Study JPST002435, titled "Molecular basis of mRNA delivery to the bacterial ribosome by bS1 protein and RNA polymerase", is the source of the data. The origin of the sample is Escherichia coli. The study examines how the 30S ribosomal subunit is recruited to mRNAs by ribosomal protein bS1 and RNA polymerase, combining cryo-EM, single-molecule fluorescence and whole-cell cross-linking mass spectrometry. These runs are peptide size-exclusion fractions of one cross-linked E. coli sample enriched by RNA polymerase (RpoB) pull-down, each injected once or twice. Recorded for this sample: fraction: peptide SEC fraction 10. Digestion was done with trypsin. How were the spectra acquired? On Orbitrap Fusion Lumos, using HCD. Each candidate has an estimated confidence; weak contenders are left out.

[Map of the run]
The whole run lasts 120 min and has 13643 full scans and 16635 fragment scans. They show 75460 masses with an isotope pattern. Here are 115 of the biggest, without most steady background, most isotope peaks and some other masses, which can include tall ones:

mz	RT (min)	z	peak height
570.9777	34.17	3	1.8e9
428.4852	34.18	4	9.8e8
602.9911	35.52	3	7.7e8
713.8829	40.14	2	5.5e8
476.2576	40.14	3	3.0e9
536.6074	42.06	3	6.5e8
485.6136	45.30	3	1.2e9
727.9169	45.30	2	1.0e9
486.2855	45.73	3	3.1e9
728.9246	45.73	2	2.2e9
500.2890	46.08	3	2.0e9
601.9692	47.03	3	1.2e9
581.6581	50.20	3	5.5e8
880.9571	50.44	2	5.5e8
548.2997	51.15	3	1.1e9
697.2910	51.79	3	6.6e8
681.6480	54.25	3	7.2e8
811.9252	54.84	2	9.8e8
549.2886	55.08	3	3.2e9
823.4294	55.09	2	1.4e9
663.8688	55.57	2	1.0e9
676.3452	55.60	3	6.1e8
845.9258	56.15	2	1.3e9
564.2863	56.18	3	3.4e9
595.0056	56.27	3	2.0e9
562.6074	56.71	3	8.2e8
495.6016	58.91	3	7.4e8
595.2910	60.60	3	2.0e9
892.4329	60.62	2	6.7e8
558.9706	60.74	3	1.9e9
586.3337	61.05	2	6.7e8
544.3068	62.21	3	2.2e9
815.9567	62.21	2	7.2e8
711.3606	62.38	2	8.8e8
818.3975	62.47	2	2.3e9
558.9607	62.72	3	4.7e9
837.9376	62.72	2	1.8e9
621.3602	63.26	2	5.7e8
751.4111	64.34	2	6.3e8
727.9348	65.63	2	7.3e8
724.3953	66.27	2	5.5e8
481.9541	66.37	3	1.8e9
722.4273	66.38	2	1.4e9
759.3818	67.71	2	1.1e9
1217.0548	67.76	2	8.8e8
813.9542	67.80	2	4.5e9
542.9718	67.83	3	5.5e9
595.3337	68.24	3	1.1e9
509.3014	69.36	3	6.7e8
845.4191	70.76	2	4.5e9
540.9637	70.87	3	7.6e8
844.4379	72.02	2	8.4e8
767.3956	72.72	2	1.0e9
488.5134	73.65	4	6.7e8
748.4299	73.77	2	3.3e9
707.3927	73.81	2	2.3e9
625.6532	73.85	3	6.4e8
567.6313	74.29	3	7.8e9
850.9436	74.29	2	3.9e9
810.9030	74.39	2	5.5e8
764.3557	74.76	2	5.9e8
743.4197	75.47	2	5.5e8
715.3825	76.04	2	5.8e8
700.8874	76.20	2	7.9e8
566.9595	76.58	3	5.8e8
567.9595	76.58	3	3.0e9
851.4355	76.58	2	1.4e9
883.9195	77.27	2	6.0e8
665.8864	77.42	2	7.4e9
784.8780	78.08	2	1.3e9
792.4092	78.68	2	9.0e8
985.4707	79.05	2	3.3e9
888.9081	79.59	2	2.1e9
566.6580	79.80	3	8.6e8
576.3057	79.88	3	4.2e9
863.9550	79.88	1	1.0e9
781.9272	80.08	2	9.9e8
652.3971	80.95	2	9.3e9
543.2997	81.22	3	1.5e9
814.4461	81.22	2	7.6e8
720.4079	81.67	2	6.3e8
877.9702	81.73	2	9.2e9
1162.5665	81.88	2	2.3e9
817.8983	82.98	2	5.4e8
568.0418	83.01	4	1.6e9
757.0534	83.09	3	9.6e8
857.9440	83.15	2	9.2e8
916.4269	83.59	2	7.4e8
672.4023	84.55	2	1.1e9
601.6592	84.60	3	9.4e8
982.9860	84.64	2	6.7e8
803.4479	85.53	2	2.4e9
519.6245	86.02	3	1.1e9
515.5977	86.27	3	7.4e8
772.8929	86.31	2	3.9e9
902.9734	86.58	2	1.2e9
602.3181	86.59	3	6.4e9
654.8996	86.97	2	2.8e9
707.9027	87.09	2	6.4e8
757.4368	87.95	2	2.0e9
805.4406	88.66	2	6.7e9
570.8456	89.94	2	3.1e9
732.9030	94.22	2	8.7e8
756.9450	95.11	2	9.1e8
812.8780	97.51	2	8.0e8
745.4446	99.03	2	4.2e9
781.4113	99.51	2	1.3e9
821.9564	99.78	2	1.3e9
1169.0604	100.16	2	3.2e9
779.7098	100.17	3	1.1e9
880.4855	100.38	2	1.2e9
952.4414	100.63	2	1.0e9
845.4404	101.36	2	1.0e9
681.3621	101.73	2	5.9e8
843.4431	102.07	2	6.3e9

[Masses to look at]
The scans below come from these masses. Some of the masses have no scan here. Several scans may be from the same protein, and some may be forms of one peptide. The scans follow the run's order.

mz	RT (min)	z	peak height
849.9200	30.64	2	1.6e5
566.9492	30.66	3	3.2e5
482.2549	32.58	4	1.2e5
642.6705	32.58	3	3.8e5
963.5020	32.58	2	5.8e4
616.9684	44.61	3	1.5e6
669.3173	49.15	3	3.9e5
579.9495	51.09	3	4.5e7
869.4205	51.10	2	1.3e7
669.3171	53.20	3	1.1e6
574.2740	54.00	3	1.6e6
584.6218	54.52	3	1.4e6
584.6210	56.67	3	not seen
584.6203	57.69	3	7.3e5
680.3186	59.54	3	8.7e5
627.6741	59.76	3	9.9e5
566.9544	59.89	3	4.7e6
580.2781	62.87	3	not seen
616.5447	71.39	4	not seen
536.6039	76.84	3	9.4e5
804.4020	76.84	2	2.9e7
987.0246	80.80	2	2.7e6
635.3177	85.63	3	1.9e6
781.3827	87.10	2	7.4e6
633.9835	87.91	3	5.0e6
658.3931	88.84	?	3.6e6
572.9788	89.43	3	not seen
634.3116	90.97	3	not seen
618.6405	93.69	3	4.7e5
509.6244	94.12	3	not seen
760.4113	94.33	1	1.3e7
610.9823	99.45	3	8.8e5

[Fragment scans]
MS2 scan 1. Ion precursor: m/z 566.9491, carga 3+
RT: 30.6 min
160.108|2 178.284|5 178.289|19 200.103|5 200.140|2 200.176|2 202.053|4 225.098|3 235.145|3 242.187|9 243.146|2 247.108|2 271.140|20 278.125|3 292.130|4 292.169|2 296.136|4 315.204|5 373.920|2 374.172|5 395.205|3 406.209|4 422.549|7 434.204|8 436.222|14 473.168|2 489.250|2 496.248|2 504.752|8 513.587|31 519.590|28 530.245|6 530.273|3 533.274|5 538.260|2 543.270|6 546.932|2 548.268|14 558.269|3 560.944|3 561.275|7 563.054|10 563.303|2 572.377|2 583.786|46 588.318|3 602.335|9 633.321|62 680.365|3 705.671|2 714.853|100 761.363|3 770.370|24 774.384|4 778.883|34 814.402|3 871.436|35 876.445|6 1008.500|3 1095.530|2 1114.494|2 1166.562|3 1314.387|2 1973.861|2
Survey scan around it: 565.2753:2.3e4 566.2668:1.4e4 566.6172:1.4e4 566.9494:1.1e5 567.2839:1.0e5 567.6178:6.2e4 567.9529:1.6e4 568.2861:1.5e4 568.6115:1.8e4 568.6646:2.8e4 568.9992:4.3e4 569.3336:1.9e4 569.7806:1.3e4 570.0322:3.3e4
Potential peptides:
1. AAQYVASHPGEVC(pam)PAK, good, 90%
From: Alkyl hydroperoxide reductase C (ahpC, P0AE10)
Labelled peaks: 714.853 is y13++; 633.321 is y12++; 583.786 is y11++; 871.436 is y8; 778.883 is y14++; 519.590 is y14+++; 770.370 is y14-NH3++; 271.140 is b3; 436.222 is y8++; 548.268 is y10++; 434.204 is b4; 504.752 is y9++; 561.275 is p-NH3+++; 543.270 is y15+++; 315.204 is y3; 200.103 is internal AQ; 533.274 is b5; 774.384 is y7; 292.130 is internal QY; 406.209 is a4; 296.136 is internal ASH; 225.098 is internal SH; 1008.500 is y9; 588.318 is y5; 814.402 is y15++; 278.125 is internal ASH-H2O; 560.944 is p-H2O+++; 1166.562 is y11; 395.205 is internal VASH; 243.146 is a3; 1095.530 is y10; 200.140 is y2-H2O; 489.250 is y4

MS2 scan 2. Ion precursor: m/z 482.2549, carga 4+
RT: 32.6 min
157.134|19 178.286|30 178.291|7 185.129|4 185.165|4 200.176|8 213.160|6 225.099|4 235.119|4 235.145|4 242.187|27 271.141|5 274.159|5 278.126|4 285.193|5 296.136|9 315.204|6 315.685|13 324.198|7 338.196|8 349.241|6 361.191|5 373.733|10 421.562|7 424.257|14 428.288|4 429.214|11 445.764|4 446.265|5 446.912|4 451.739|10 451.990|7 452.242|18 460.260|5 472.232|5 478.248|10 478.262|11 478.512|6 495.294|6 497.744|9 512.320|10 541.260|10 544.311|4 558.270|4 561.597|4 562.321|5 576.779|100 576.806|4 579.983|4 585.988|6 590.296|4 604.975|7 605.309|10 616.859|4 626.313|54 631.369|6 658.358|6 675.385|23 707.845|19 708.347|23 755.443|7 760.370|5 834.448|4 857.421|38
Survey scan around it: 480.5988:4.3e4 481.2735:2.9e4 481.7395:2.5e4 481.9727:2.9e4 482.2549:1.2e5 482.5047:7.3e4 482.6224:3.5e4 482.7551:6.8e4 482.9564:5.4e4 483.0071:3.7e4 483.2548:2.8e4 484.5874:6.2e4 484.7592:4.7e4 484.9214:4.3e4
Potential peptides:
1. IKAAQYVASHPGEVC(cam)PAK, firm, 99%
From: Alkyl hydroperoxide reductase C (ahpC, P0AE10)
Labelled peaks: 576.779 is y11++; 626.313 is y12++; 857.421 is y8; 242.187 is b2; 708.347 is y13++ iso1; 675.385 is b6; 707.845 is y13++; 429.214 is y8++; 605.309 is y17+++ iso1; 512.320 is b5; 541.260 is y10++; 497.744 is y9++; 296.136 is internal ASH; 338.196 is b6++; 604.975 is y17+++; 658.358 is b6-NH3; 495.294 is b5-NH3; 315.204 is y3; 271.141 is internal AAQ; 472.232 is y13+++; 760.370 is y7; 225.099 is internal SH; 278.126 is internal ASH-H2O; 235.119 is internal HP

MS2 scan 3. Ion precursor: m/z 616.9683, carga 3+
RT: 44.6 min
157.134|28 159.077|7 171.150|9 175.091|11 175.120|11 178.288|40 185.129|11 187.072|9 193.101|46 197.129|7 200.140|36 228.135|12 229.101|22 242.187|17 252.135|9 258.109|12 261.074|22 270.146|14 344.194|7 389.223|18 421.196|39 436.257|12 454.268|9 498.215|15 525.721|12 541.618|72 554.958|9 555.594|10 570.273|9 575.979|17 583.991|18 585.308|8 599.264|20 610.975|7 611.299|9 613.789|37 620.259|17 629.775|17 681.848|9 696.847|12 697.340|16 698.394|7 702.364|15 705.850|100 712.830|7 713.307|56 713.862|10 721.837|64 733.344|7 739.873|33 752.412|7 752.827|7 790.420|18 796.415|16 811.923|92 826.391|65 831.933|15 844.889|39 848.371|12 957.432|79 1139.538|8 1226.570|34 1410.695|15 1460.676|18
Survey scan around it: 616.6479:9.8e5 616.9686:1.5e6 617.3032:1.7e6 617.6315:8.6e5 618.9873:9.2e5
Potential peptides: unidentified

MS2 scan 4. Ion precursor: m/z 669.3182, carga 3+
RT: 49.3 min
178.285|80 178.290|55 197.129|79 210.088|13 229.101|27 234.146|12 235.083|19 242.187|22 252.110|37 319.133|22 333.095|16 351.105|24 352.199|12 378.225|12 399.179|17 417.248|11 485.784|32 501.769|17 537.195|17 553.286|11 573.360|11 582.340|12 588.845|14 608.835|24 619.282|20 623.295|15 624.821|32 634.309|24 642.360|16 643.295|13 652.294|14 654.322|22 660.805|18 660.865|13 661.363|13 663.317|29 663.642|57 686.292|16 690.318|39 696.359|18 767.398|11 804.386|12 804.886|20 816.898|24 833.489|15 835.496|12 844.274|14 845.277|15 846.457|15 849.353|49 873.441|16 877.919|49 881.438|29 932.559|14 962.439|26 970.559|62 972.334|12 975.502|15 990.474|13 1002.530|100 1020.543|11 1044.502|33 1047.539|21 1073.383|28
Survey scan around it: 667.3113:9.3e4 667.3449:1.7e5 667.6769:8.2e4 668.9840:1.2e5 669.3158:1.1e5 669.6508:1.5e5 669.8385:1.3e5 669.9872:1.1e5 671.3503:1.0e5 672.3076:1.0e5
Potential peptides: none found

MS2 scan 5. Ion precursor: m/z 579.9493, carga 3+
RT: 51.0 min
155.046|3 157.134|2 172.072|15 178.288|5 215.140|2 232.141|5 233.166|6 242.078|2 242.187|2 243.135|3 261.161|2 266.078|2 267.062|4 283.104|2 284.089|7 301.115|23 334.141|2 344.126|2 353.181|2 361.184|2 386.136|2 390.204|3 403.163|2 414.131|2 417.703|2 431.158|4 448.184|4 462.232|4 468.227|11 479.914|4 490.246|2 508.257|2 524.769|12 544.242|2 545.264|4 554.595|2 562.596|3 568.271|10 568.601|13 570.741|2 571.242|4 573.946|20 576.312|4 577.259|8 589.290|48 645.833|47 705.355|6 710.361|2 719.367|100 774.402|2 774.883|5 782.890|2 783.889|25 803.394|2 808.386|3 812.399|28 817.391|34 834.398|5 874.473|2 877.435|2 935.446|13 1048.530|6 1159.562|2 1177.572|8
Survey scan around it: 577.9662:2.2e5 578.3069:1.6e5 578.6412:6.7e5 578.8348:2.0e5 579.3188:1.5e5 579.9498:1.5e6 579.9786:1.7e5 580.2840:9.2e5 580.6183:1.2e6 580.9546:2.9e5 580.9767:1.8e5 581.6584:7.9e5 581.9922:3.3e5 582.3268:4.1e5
Potential peptides:
1. NGEFIEITEKDTEGR, firm, 99%
From: Alkyl hydroperoxide reductase C (ahpC, P0AE10)
Labelled peaks: 719.367 is y12++; 589.290 is y10++; 645.833 is y11++; 812.399 is y14++; 783.889 is y13++; 301.115 is b3; 573.946 is p-H2O+++; 172.072 is b2; 935.446 is y8; 524.769 is y9++; 468.227 is y8++; 1177.572 is y10; 577.259 is y5; 284.089 is b3-NH3; 233.166 is internal FI-CO; 705.355 is y6; 1048.530 is y9; 232.141 is y2; 834.398 is y7; 774.883 is y13-H2O++; 462.232 is y4; 448.184 is b4; 479.914 is y12+++; 431.158 is b4-NH3; 390.204 is internal EFI; 155.046 is b2-NH3; 243.135 is internal IE; 353.181 is y6++; 710.361 is y12-H2O++; 261.161 is internal FI; 215.140 is internal IT; 803.394 is b7; 544.242 is b5-NH3; 334.141 is internal GEF; 417.703 is y7++; 283.104 is b3-H2O; 1159.562 is y10-H2O; 361.184 is y3

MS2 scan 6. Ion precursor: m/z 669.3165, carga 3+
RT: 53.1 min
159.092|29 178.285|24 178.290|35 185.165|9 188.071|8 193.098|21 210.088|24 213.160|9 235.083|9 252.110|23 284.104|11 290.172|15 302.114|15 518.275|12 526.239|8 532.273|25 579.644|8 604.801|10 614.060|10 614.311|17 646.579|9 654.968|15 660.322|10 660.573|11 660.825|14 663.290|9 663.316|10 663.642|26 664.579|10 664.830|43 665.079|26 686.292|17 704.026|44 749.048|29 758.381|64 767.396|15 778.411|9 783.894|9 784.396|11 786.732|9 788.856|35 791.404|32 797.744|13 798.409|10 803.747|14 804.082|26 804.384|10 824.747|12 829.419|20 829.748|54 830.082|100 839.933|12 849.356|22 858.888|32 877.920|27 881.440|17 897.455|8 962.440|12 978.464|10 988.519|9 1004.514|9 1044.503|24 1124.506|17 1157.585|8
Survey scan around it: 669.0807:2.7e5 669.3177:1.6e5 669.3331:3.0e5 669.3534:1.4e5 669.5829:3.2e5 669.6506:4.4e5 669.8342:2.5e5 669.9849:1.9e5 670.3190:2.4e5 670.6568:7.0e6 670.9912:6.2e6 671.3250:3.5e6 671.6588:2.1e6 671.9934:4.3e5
Potential peptides:
1. NHFASEYIYNAYKDE(me)K, good, 90%
From: Bifunctional aldehyde-alcohol dehydrogenase AdhE (adhE, P0A9Q8)
Labelled peaks: 858.888 is b14++; 877.920 is y14++; 663.642 is p-NH3+++; 1044.503 is y8; 252.110 is b2; 849.356 is b7; 686.292 is b6; 881.440 is y7; 290.172 is y2; 767.396 is y6; 660.825 is y10++; 962.440 is b8; 804.384 is y13++; 663.316 is p-H2O+++; 235.083 is b2-NH3; 1157.585 is y9

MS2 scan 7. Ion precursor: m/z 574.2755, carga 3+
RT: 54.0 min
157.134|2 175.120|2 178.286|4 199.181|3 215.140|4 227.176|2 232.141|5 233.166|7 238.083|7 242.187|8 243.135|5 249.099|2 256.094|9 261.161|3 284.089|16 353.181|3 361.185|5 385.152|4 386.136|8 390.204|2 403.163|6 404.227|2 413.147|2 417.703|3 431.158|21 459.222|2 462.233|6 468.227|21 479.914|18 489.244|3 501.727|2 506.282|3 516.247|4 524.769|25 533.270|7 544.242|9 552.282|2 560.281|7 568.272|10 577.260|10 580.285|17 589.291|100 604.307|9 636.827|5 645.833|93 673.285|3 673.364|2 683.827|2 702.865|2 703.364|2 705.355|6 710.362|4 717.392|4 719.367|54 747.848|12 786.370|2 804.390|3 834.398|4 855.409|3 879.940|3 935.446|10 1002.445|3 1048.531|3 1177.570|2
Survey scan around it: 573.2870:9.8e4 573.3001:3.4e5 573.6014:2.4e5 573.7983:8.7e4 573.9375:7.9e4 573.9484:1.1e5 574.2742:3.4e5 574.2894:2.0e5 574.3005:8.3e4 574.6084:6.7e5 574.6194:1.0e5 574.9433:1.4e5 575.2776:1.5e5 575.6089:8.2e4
Relative to scan 5, the neutral mass is about 17.02 Da lighter. Shared peaks include scan 5's y8++, y9, y9++, y10, y10++, y11++, y12++ and y12+++. Shifted by that mass: that scan's b3 to 284.089, b4 to 431.158, b7 to 786.370.
Potential peptides:
1. N(-nh3)GEFIEITEKDTEGR, fair, 70%
From: Alkyl hydroperoxide reductase C (ahpC, P0AE10), if the peptide is right
Labelled peaks: 589.291 is y10++; 645.833 is y11++; 719.367 is y12++; 524.769 is y9++; 468.227 is y8++; 431.158 is b4; 479.914 is y12+++; 580.285 is y10-H2O++; 284.089 is b3; 577.260 is y5; 568.272 is p-H2O+++; 935.446 is y8; 256.094 is a3; 544.242 is b5; 233.166 is internal FI-CO; 705.355 is y6; 403.163 is a4; 462.233 is y4; 243.135 is internal IE; 636.827 is y11-H2O++; 361.185 is y3; 232.141 is y2; 834.398 is y7; 215.140 is internal IT; 710.362 is y12-H2O++; 516.247 is a5; 417.703 is y7++; 673.285 is b6; 353.181 is y6++; 261.161 is internal FI; 1048.531 is y9; 786.370 is b7; 175.120 is y1; 459.222 is y8-H2O++; 413.147 is b4-H2O; 1177.570 is y10; 390.204 is internal EFI

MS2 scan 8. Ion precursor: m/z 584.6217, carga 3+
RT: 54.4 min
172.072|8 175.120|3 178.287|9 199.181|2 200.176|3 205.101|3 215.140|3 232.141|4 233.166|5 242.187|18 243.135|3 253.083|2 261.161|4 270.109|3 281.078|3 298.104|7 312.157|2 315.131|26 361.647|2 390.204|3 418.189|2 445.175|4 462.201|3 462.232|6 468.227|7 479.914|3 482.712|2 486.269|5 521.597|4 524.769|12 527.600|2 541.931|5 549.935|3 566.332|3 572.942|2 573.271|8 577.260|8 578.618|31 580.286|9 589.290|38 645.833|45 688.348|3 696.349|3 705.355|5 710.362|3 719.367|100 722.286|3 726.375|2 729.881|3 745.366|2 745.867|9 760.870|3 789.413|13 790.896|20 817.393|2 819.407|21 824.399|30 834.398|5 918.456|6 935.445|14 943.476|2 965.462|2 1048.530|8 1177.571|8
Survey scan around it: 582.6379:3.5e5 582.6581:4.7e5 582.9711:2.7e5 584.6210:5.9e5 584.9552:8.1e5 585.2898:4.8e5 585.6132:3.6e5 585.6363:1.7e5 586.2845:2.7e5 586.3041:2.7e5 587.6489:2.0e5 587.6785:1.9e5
Relative to scan 5, the neutral mass is about 14.02 Da heavier. Shared peaks include that scan's y8++, y9, y9++, y10, y10++, y11++, y12++ and y12+++. Shifted by that mass, divided by the ion's charge: scan 5's b3 to 315.131, b4 to 462.201, y13++ to 790.896, y14++ to 819.407.
Potential peptides:
1. NGE(me)FIEITEKDTEGR, good, 90%
From: Alkyl hydroperoxide reductase C (ahpC, P0AE10)
Labelled peaks: 719.367 is y12++; 645.833 is y11++; 589.290 is y10++; 578.618 is p-H2O+++; 315.131 is b3; 819.407 is y14++; 790.896 is y13++; 935.445 is y8; 524.769 is y9++; 580.286 is y10-H2O++; 577.260 is y5; 1177.571 is y10; 1048.530 is y9; 172.072 is b2; 468.227 is y8++; 298.104 is b3-NH3; 462.232 is y4; 918.456 is b8; 705.355 is y6; 233.166 is internal FI-CO; 834.398 is y7; 445.175 is b4-NH3; 232.141 is y2; 261.161 is internal FI; 243.135 is internal IE; 175.120 is y1; 462.201 is b4; 390.204 is internal FIE; 215.140 is internal IT; 710.362 is y12-H2O++; 479.914 is y12+++; 527.600 is y13+++

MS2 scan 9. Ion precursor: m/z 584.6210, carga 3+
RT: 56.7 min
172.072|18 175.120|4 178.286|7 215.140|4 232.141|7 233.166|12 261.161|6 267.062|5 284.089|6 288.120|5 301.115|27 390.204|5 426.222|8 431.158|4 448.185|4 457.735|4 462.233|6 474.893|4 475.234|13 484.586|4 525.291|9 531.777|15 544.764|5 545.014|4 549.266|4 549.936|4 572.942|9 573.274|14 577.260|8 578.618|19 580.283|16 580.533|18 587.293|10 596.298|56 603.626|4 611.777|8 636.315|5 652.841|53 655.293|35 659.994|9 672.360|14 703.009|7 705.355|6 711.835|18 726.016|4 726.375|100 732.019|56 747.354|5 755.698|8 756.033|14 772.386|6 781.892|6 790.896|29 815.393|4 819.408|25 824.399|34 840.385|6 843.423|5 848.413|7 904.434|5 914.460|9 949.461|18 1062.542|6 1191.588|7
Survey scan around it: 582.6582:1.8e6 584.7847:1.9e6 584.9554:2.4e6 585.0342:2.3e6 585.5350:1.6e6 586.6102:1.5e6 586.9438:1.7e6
The same precursor as scan 8, but 2 min later. A modification may sit on another residue here, which would move the fragments between the two sites. Shared peaks include that scan's b2, y1, y2, y4, y5, y6, y13++ and y14++.
Potential peptides:
1. NGEFIEITE(me)KDTEGR, good, 90%
From: Alkyl hydroperoxide reductase C (ahpC, P0AE10)
Labelled peaks: 726.375 is y12++; 596.298 is y10++; 652.841 is y11++; 790.896 is y13++; 301.115 is b3; 819.408 is y14++; 578.618 is p-H2O+++; 949.461 is y8; 172.072 is b2; 531.777 is y9++; 475.234 is y8++; 233.166 is internal FI-CO; 587.293 is y10-H2O++; 577.260 is y5; 1191.588 is y10; 848.413 is y7; 232.141 is y2; 705.355 is y6; 462.233 is y4; 284.089 is b3-NH3; 781.892 is y13-H2O++; 1062.542 is y9; 261.161 is internal FI; 288.120 is internal TEG; 390.204 is internal EFI; 448.185 is b4; 431.158 is b4-NH3; 215.140 is internal IT; 175.120 is y1; 484.586 is y12+++

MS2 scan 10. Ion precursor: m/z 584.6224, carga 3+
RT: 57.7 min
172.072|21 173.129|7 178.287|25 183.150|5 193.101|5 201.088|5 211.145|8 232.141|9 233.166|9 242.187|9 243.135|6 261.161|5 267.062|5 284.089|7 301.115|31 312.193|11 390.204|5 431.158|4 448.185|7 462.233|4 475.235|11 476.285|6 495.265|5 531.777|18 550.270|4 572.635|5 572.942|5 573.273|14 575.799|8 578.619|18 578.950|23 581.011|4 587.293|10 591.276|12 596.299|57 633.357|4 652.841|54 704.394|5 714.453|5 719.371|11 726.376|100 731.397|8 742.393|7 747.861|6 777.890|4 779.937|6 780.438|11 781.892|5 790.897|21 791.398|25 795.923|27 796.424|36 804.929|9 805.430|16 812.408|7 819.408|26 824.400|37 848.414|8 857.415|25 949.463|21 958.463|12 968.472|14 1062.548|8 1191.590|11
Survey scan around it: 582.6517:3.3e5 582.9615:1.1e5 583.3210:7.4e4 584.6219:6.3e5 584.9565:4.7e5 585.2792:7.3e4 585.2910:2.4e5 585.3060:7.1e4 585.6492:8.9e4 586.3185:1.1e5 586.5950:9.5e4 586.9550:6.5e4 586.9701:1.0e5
Potential peptides: none found

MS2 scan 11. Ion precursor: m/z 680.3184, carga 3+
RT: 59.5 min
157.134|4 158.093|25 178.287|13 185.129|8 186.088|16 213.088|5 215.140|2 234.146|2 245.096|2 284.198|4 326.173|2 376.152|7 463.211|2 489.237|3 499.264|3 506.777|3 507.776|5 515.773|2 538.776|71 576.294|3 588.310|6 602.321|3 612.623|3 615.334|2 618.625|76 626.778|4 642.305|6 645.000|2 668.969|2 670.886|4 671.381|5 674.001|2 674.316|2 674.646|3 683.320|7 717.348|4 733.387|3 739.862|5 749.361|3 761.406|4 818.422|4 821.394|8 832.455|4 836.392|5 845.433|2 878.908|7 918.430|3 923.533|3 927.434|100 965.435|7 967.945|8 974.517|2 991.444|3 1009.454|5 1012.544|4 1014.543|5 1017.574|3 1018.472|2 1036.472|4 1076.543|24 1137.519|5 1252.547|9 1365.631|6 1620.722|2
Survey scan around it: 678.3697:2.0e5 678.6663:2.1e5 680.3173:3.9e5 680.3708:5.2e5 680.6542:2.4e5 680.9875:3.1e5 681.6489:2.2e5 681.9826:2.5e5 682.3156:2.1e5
Potential peptides:
1. NAPDYLLDTAESSYHQSK, firm, 99%
From: Guanine deaminase (guaD, P76641)
Labelled peaks: 927.434 is y16++; 618.625 is y16+++; 158.093 is a2; 186.088 is b2; 1252.547 is y11; 821.394 is y14++; 965.435 is y8; 878.908 is y15++; 683.320 is y12++; 376.152 is internal PDY; 642.305 is y17+++; 1365.631 is y12; 213.088 is internal PD; 1137.519 is y10; 836.392 is y7; 739.862 is y13++; 717.348 is internal PDYLLD; 626.778 is y11++; 1036.472 is y9; 749.361 is y6; 674.646 is p-NH3+++; 489.237 is internal PDYL; 499.264 is y4; 602.321 is internal PDYLL; 918.430 is y16-H2O++; 674.316 is b6; 234.146 is y2

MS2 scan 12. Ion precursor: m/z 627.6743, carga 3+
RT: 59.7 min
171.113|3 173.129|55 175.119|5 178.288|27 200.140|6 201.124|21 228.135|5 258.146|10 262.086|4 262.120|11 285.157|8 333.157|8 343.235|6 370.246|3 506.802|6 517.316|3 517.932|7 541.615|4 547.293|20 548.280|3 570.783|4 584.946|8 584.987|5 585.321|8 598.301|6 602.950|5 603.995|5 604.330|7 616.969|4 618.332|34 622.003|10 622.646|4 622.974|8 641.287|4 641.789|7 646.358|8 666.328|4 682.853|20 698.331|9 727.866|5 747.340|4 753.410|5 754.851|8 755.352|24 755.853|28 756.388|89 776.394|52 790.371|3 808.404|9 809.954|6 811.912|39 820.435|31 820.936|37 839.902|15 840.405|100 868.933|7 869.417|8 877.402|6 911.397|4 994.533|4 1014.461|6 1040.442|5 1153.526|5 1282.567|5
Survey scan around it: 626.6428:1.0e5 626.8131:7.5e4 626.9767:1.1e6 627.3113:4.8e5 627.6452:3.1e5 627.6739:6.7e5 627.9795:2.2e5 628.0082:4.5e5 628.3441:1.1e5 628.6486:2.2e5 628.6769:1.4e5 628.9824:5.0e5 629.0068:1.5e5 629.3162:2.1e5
Potential peptides:
1. AGIKFEPIRPYEFTGR, good, 90%
From: Sulfite reductase [NADPH] hemoprotein beta-component (cysI, Q8X7U2)
Labelled peaks: 756.388 is y12++; 820.936 is y13++ iso1; 618.332 is y10++; 820.435 is y13++; 682.853 is y11++; 547.293 is y13+++; 622.003 is p-NH3+++; 869.417 is y7; 585.321 is y14+++ iso1; 646.358 is b6; 604.330 is y15+++ iso1; 506.802 is b9++; 603.995 is y15+++; 175.119 is y1; 584.987 is y14+++; 370.246 is b4; 517.316 is b5

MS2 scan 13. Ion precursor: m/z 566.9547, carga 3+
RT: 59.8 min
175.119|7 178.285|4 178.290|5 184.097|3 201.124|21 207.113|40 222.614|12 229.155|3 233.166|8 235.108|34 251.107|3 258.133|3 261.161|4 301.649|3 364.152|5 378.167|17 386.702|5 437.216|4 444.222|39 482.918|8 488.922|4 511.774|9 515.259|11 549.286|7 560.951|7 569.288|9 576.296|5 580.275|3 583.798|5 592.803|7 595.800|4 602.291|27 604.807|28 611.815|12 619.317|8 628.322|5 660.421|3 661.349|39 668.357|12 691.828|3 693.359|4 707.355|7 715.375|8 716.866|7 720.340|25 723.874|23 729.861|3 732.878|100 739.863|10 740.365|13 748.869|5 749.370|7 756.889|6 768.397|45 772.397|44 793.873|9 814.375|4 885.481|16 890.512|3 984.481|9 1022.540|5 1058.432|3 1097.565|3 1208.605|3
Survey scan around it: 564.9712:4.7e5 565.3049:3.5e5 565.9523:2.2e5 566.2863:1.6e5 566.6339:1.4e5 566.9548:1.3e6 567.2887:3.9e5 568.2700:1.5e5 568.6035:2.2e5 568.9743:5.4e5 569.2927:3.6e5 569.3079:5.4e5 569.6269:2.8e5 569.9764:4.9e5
Potential peptides:
1. YAE(me)IADHLGLSAPGDR, good, 85%
From: Bifunctional aldehyde-alcohol dehydrogenase AdhE (adhE, P0A9Q8)
Labelled peaks: 732.878 is y14++; 768.397 is y15++; 772.397 is y8; 207.113 is a2; 444.222 is y4; 661.349 is y13++; 235.108 is b2; 604.807 is y12++; 602.291 is y6; 723.874 is y14-H2O++; 201.124 is internal LS; 378.167 is b3; 885.481 is y9; 222.614 is y4++; 515.259 is y5; 984.481 is b9; 569.288 is y11++; 511.774 is y10++; 619.317 is b12-H2O++; 715.375 is y7; 592.803 is b11++; 560.951 is p-H2O+++; 175.119 is y1; 549.286 is b10++; 386.702 is y8++; 628.322 is b12++; 1022.540 is y10; 583.798 is b11-H2O++; 488.922 is y14+++; 595.800 is y12-H2O++; 437.216 is internal IADH; 814.375 is b7; 1097.565 is b10; 1208.605 is y12; 258.133 is y5++; 301.649 is y6++

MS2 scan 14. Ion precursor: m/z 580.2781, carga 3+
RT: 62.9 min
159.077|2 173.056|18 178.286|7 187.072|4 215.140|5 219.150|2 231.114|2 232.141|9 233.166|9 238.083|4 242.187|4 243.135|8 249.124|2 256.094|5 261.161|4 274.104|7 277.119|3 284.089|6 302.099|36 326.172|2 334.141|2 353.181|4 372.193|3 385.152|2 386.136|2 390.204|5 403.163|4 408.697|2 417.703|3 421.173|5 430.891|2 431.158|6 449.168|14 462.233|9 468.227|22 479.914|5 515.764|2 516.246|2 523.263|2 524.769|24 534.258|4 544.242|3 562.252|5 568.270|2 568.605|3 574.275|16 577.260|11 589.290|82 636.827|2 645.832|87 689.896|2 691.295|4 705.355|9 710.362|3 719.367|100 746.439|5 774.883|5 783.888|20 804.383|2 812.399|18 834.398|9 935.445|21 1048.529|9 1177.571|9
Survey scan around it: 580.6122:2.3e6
Relative to scan 5, the neutral mass is about 0.99 Da heavier. The peaks in common include that scan's y9++, y10, y10++, y11++, y12++, y12+++, y13++ and y14++. Moved by the same mass: that scan's b2 to 173.056, b3 to 302.099, b4 to 449.168, b7 to 804.383.
Potential peptides:
1. N(deam)GEFIEITEKDTEGR, firm, 99%
From: Alkyl hydroperoxide reductase C (ahpC, P0AE10)
Labelled peaks: 719.367 is y12++; 645.832 is y11++; 589.290 is y10++; 302.099 is b3; 524.769 is y9++; 468.227 is y8++; 935.445 is y8; 783.888 is y13++; 173.056 is b2; 812.399 is y14++; 574.275 is p-H2O+++; 449.168 is b4; 577.260 is y5; 232.141 is y2; 1048.529 is y9; 1177.571 is y10; 705.355 is y6; 462.233 is y4; 233.166 is internal FI-CO; 834.398 is y7; 243.135 is internal IE; 274.104 is a3; 284.089 is b3-H2O; 431.158 is b4-H2O; 479.914 is y12+++; 421.173 is a4; 774.883 is y13-H2O++; 390.204 is internal EFI; 215.140 is internal IT; 562.252 is b5; 261.161 is internal FI; 187.072 is internal GE; 353.181 is y6++; 534.258 is a5; 691.295 is b6; 417.703 is y7++; 710.362 is y12-H2O++; 277.119 is internal EF; 544.242 is b5-H2O; 372.193 is internal EFI-H2O; 334.141 is internal GEF; 636.827 is y11-H2O++; 249.124 is internal EF-CO; 515.764 is y9-H2O++; 804.383 is b7; 408.697 is y7-H2O++; 159.077 is internal GE-CO

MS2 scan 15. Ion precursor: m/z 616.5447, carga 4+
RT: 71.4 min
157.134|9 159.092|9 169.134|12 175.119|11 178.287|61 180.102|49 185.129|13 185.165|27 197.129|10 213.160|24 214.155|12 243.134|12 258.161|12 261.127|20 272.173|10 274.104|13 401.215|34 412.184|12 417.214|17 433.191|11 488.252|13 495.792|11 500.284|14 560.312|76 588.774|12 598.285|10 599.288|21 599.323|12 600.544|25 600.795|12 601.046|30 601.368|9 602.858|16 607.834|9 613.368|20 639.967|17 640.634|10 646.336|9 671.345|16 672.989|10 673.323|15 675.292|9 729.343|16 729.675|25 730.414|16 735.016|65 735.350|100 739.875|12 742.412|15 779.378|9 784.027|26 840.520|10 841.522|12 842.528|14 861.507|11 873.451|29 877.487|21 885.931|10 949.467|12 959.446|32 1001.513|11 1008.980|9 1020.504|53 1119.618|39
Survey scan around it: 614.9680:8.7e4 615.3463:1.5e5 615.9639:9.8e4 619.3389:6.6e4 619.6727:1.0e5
Potential peptides:
1. IM(ox)WVM(ox)YEHPETHFEELALR, firm, 99%
From: Bifunctional aldehyde-alcohol dehydrogenase AdhE (adhE, P0A9Q8)
Labelled peaks: 735.350 is y17+++ iso1; 735.016 is y17+++; 959.446 is y15++; 601.046 is p-CH4SO++++ iso2; 784.027 is y18+++; 600.544 is p-CH4SO++++; 877.487 is y7; 261.127 is b2; 639.967 is y15+++; 730.414 is y6; 671.345 is y11++; 673.323 is y16+++ iso1; 600.795 is p-CH4SO++++ iso1; 739.875 is y12++; 175.119 is y1; 433.191 is internal M(ox)WV; 885.931 is y14++; 672.989 is y16+++; 197.129 is b2-CH4SO; 601.368 is y5; 159.092 is W immonium; 1008.980 is y16++

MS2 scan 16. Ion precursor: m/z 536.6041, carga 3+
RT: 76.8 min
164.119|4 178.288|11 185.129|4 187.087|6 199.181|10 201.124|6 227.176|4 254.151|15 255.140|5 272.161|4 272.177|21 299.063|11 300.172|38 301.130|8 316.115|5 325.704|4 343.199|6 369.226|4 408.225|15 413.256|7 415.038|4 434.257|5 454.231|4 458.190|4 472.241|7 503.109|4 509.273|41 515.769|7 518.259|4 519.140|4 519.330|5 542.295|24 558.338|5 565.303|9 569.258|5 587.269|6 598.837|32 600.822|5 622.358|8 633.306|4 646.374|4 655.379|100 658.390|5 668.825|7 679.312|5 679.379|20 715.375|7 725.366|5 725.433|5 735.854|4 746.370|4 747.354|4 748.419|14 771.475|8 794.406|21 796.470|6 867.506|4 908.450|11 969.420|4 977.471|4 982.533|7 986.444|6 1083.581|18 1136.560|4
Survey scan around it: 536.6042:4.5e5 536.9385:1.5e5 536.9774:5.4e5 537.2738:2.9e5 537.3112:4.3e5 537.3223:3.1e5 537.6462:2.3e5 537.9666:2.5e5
Potential peptides:
1. GTIAEDLNDGLTGGFK, firm, 99%
From: Sulfite reductase [NADPH] hemoprotein beta-component (cysI, Q8X7U2)
Labelled peaks: 509.273 is y5; 794.406 is y8; 679.379 is y7; 408.225 is y4; 254.151 is b3-H2O; 908.450 is y9; 622.358 is y6; 668.825 is y13++; 472.241 is b5; 986.444 is b10; 343.199 is b4; 587.269 is b6; 569.258 is b6-H2O; 316.115 is internal AED; 255.140 is y5++; 725.366 is y14++; 458.190 is internal DLND; 969.420 is b10-NH3; 1136.560 is y11; 633.306 is y12++; 454.231 is b5-H2O; 272.161 is b3
Probably mixed in: LWLITDAATHVQLK [z=3] - 300.172 is b2; 413.256 is b3; 725.433 is y6; 796.470 is y7; 867.506 is y8; 982.533 is y9; 1083.581 is y10

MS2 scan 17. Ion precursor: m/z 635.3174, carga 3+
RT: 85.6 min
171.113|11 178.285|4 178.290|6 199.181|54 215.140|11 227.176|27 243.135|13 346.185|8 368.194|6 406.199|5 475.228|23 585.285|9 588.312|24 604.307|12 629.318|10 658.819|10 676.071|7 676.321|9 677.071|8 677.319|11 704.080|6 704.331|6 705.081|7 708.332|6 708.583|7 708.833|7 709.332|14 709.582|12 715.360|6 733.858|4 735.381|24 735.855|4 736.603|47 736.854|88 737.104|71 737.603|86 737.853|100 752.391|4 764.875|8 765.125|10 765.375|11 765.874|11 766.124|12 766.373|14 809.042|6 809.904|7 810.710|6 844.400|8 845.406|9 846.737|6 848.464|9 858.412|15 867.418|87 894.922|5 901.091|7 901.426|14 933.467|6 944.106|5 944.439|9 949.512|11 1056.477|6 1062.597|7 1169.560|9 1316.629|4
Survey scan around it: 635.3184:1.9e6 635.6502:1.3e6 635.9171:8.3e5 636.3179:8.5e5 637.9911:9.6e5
Potential peptides:
1. GIDDNW(kyn)HLTLFIENGR, good, 85%
From: Sulfite reductase [NADPH] hemoprotein beta-component (cysI, Q8X7U2)
Labelled peaks: 867.418 is y14++; 588.312 is y5; 735.381 is y6; 475.228 is y4; 858.412 is y14-H2O++; 949.512 is y8; 171.113 is b2; 629.318 is p-H2O+++; 658.819 is b11++; 585.285 is b10++; 1169.560 is b10; 848.464 is y7; 346.185 is y3; 809.904 is y13++; 1062.597 is y9; 715.360 is b12++; 1056.477 is b9; 368.194 is y6++; 752.391 is y12++; 1316.629 is b11

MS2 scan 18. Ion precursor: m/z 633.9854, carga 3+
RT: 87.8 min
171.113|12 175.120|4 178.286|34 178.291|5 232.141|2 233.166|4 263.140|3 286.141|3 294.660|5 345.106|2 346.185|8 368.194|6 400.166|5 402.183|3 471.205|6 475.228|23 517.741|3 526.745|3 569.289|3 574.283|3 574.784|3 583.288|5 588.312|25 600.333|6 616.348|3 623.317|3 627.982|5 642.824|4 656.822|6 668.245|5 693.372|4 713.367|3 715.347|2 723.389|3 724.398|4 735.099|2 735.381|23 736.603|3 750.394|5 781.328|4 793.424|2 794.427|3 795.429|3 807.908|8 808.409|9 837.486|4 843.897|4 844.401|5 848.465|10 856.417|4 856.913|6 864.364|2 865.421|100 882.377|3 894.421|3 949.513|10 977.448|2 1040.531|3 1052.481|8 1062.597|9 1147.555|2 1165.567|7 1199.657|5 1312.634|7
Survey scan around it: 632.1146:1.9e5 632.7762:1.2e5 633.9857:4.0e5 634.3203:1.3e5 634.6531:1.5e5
Compared with scan 17, the neutral mass is about 4.00 Da lighter. Shared peaks include that scan's y3, y4, y5, y6, y6++, y7, y8 and y9. Shifted by that mass, divided by the ion's charge: scan 17's b9 to 1052.481, b10 to 1165.567, b10++ to 583.288, b11 to 1312.634, b11++ to 656.822.
Potential peptides:
1. GIDDNWHLTLFIENGR, firm, 99%
From: Sulfite reductase [NADPH] hemoprotein beta-component (cysI, Q8X7U2)
Labelled peaks: 865.421 is y14++; 588.312 is y5; 475.228 is y4; 735.381 is y6; 171.113 is b2; 949.513 is y8; 848.465 is y7; 808.409 is y13++ iso1; 1062.597 is y9; 1052.481 is b9; 807.908 is y13++; 346.185 is y3; 1165.567 is b10; 1312.634 is b11; 600.333 is y10++; 856.913 is y14-NH3++; 656.822 is b11++; 368.194 is y6++; 627.982 is p-H2O+++; 1199.657 is y10; 294.660 is y5++; 583.288 is b10++; 750.394 is y12++; 856.417 is y14-H2O++; 175.120 is y1; 693.372 is y11++; 286.141 is b3; 526.745 is b9++; 713.367 is b12++; 574.784 is b10-H2O++ iso1; 574.283 is b10-H2O++; 517.741 is b9-H2O++; 345.106 is internal DDN; 232.141 is y2; 1147.555 is b10-H2O

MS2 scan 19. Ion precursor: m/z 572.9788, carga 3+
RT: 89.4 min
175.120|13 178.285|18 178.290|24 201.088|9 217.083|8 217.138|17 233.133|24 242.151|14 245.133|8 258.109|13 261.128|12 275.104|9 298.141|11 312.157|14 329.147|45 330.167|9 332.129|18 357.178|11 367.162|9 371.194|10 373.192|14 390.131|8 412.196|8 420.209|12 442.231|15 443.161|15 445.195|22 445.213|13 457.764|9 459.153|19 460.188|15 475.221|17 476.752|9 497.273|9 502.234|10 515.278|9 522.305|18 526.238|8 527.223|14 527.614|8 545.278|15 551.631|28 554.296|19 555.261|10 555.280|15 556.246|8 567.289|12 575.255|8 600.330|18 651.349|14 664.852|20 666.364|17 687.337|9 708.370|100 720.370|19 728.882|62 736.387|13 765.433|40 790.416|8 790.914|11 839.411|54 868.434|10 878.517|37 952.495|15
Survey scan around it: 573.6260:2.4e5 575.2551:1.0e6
Potential peptides:
1. GKYVAFVLMGESFLR, firm, 99%
From: Cell division activator CedA (cedA, P0AE61)
Labelled peaks: 708.370 is y6; 839.411 is y7; 765.433 is b7; 878.517 is b8; 522.305 is y4; 666.364 is b6; 952.495 is y8; 651.349 is y5; 175.120 is y1; 420.209 is y7++; 476.752 is y8++

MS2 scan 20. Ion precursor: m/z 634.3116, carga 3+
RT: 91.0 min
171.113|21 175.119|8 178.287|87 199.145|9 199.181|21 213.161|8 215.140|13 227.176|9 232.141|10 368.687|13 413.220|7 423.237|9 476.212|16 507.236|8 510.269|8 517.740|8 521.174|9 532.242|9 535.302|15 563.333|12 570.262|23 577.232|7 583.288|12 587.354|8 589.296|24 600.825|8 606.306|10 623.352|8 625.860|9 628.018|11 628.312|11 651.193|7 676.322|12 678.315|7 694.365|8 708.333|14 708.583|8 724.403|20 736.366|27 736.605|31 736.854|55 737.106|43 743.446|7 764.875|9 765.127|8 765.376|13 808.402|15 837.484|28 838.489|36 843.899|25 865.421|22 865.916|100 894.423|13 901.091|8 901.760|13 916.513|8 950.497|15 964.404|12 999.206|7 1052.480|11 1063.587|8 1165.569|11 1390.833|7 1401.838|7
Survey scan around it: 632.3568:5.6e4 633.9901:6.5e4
Compared with scan 18, this peptide measures about 0.98 Da heavier. Recurring here: that scan's b2, b9, b10, b10++, y1 and y2. Shifted by that mass, divided by the ion's charge: that scan's y4 to 476.212, y5 to 589.296, y6 to 736.366, y6++ to 368.687, y8 to 950.497.
Potential peptides:
1. GIDDNWHLTLFIEN(deam)GR, good, 95%
From: Sulfite reductase [NADPH] hemoprotein beta-component (cysI, Q8X7U2)
Labelled peaks: 865.916 is y14++; 736.366 is y6; 589.296 is y5; 171.113 is b2; 476.212 is y4; 950.497 is y8; 808.402 is y13++; 368.687 is y6++; 583.288 is b10++; 628.312 is p-H2O+++; 1052.480 is b9; 1165.569 is b10; 232.141 is y2; 175.119 is y1; 1063.587 is y9; 600.825 is y10++; 517.740 is b9-H2O++

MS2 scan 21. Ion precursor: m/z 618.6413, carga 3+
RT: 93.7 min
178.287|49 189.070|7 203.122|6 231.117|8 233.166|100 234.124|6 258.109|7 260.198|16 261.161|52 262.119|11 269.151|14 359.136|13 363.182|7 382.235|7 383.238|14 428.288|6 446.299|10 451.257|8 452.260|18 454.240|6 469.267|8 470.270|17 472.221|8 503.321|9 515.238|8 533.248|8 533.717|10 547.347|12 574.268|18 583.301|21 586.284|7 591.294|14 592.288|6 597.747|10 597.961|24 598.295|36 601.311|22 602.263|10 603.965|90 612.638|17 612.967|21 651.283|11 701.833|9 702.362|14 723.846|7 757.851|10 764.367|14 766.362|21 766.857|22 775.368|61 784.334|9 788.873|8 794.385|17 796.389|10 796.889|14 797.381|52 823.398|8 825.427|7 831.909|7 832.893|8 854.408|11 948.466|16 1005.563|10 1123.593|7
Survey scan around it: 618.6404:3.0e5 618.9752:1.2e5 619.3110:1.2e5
Potential peptides:
1. FLFNNGYADQITSVLK with an aluminium ion in place of three protons (+23.958 Da); the site is not settled, tentative, 40%
From: Bifunctional aldehyde-alcohol dehydrogenase AdhE (adhE, P0A9Q8), if the peptide is right
Labelled peaks: 233.166 is a2; 797.381 is y14++; 261.161 is b2; 612.967 is p-NH3+++; 612.638 is p-H2O+++; 260.198 is y2; 547.347 is y5; 446.299 is y4; 788.873 is y14-NH3++; 723.846 is y13++; 428.288 is y4-H2O

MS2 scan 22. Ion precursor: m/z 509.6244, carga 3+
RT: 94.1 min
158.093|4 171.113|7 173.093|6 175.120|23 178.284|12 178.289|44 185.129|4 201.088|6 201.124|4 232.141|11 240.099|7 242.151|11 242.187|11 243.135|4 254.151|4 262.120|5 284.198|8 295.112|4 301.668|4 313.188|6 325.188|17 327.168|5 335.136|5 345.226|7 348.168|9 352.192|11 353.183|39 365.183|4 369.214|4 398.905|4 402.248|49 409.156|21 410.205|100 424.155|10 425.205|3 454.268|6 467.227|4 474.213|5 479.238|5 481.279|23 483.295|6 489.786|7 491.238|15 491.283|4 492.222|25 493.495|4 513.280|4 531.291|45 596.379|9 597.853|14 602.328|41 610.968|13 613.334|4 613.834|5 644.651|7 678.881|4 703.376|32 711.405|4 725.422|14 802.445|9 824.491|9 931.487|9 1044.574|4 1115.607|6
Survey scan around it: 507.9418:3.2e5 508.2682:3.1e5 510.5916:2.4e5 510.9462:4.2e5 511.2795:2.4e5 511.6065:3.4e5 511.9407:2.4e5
Potential peptides:
1. GIIQAIEVTAEGIGR, firm, 99%
From: Alkyl hydroperoxide reductase C (ahpC, P0AE10)
Labelled peaks: 402.248 is y4; 531.291 is y5; 602.328 is y6; 703.376 is y7; 175.120 is y1; 725.422 is b7; 242.151 is internal IQ; 352.192 is y7++; 232.141 is y2; 802.445 is y8; 596.379 is b6; 931.487 is y9; 824.491 is b8; 284.198 is b3; 171.113 is b2; 345.226 is y3; 173.093 is internal TA; 313.188 is internal IQA; 483.295 is b5; 201.088 is internal AE; 1115.607 is y11; 613.834 is y12-H2O++ iso1; 1044.574 is y10; 158.093 is y1-NH3; 201.124 is internal VT; 301.668 is y6++; 513.280 is y5-H2O; 613.334 is y12-H2O++; 243.135 is internal IE; 678.881 is y13++; 185.129 is internal AI

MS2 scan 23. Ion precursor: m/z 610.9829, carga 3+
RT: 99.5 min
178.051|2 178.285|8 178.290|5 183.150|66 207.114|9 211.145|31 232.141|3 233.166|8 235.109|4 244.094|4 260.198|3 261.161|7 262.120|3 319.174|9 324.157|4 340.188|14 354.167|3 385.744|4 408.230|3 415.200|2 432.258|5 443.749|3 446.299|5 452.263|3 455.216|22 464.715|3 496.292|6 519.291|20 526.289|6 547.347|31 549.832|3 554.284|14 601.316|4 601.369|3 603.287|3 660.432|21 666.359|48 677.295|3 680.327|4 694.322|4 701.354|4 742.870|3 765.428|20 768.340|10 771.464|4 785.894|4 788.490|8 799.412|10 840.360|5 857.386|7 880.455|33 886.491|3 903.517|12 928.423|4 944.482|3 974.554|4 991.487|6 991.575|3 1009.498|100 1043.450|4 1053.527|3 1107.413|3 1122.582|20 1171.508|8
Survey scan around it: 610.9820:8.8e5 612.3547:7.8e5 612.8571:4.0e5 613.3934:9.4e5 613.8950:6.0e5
Potential peptides:
1. FLFNN(deam)GYADQITSVLK, fair, 65%
2. FLFN(deam)NGYADQITSVLK, speculative, 30%
Too few site-determining ions to place the modification firmly.
From: Bifunctional aldehyde-alcohol dehydrogenase AdhE (adhE, P0A9Q8)
Labelled peaks, taking the likeliest candidate: 547.347 is y5; 660.432 is y6; 903.517 is y8; 788.490 is y7; 233.166 is a2; 1171.508 is b10; 857.386 is b7; 261.161 is b2; 446.299 is y4; 840.360 is b7-NH3; 974.554 is y9; 785.894 is y14++; 771.464 is y7-NH3; 928.423 is b8; 1043.450 is b9; 694.322 is b6; 385.744 is y7-H2O++; 886.491 is y8-NH3; 260.198 is y2; 452.263 is y8++; 677.295 is b6-NH3; 443.749 is y8-NH3++; 408.230 is b3

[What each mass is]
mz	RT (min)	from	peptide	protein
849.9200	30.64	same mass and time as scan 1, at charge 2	AAQYVASHPGEVC(pam)PAK	ahpC
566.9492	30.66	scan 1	AAQYVASHPGEVC(pam)PAK	ahpC
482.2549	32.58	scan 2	IKAAQYVASHPGEVC(cam)PAK	ahpC
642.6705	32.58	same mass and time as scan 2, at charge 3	IKAAQYVASHPGEVC(cam)PAK	ahpC
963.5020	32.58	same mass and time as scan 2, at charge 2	IKAAQYVASHPGEVC(cam)PAK	ahpC
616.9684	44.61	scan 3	unassigned	-
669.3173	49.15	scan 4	unassigned	-
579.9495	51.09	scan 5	NGEFIEITEKDTEGR	ahpC
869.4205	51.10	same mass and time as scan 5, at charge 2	NGEFIEITEKDTEGR	ahpC
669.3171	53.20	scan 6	NHFASEYIYNAYKDE(me)K	adhE
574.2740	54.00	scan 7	N(-nh3)GEFIEITEKDTEGR (uncertain)	ahpC, if the peptide is right
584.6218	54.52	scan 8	NGE(me)FIEITEKDTEGR	ahpC
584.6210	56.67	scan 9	NGEFIEITE(me)KDTEGR	ahpC
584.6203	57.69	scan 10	unassigned	-
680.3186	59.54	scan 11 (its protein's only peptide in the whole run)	NAPDYLLDTAESSYHQSK	guaD (rests on one peptide)
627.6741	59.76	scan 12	AGIKFEPIRPYEFTGR	cysI
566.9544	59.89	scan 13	YAE(me)IADHLGLSAPGDR	adhE
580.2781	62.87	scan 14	N(deam)GEFIEITEKDTEGR	ahpC
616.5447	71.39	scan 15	IM(ox)WVM(ox)YEHPETHFEELALR	adhE
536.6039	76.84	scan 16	GTIAEDLNDGLTGGFK	cysI
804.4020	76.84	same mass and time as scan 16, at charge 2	GTIAEDLNDGLTGGFK	cysI
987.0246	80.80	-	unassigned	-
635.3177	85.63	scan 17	GIDDNW(kyn)HLTLFIENGR	cysI
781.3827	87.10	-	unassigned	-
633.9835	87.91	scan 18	GIDDNWHLTLFIENGR	cysI
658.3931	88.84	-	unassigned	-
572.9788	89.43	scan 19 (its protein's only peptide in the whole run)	GKYVAFVLMGESFLR	cedA (rests on one peptide)
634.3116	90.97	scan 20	GIDDNWHLTLFIEN(deam)GR	cysI
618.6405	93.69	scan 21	FLFNNGYADQITSVLK with an aluminium ion in place of three protons (+23.958 Da); the site is not settled (only a guess)	adhE, if the peptide is right
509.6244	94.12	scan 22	GIIQAIEVTAEGIGR	ahpC
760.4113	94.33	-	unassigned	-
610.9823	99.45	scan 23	FLFNN(deam)GYADQITSVLK (site uncertain)	adhE

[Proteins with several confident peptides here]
- Scans 1, 2, 5, 8, 9, 14 and 22: 4 peptides of Alkyl hydroperoxide reductase C (ahpC, P0AE10). These scans cover residues 18-32, 129-143 and 152-169 of its 187 residues. Scan 7 may belong here too.
- Scans 6, 13, 15 and 23: 4 peptides of Bifunctional aldehyde-alcohol dehydrogenase AdhE (adhE, P0A9Q8). These scans cover residues 69-84, 489-504, 554-572 and 775-790 of its 891 residues. Scan 21 may belong here too.
- Scans 12, 16, 17, 18 and 20: 3 peptides of Sulfite reductase [NADPH] hemoprotein beta-component (cysI, Q8X7U2). These scans cover residues 30-45, 327-342 and 351-366 of its 570 residues.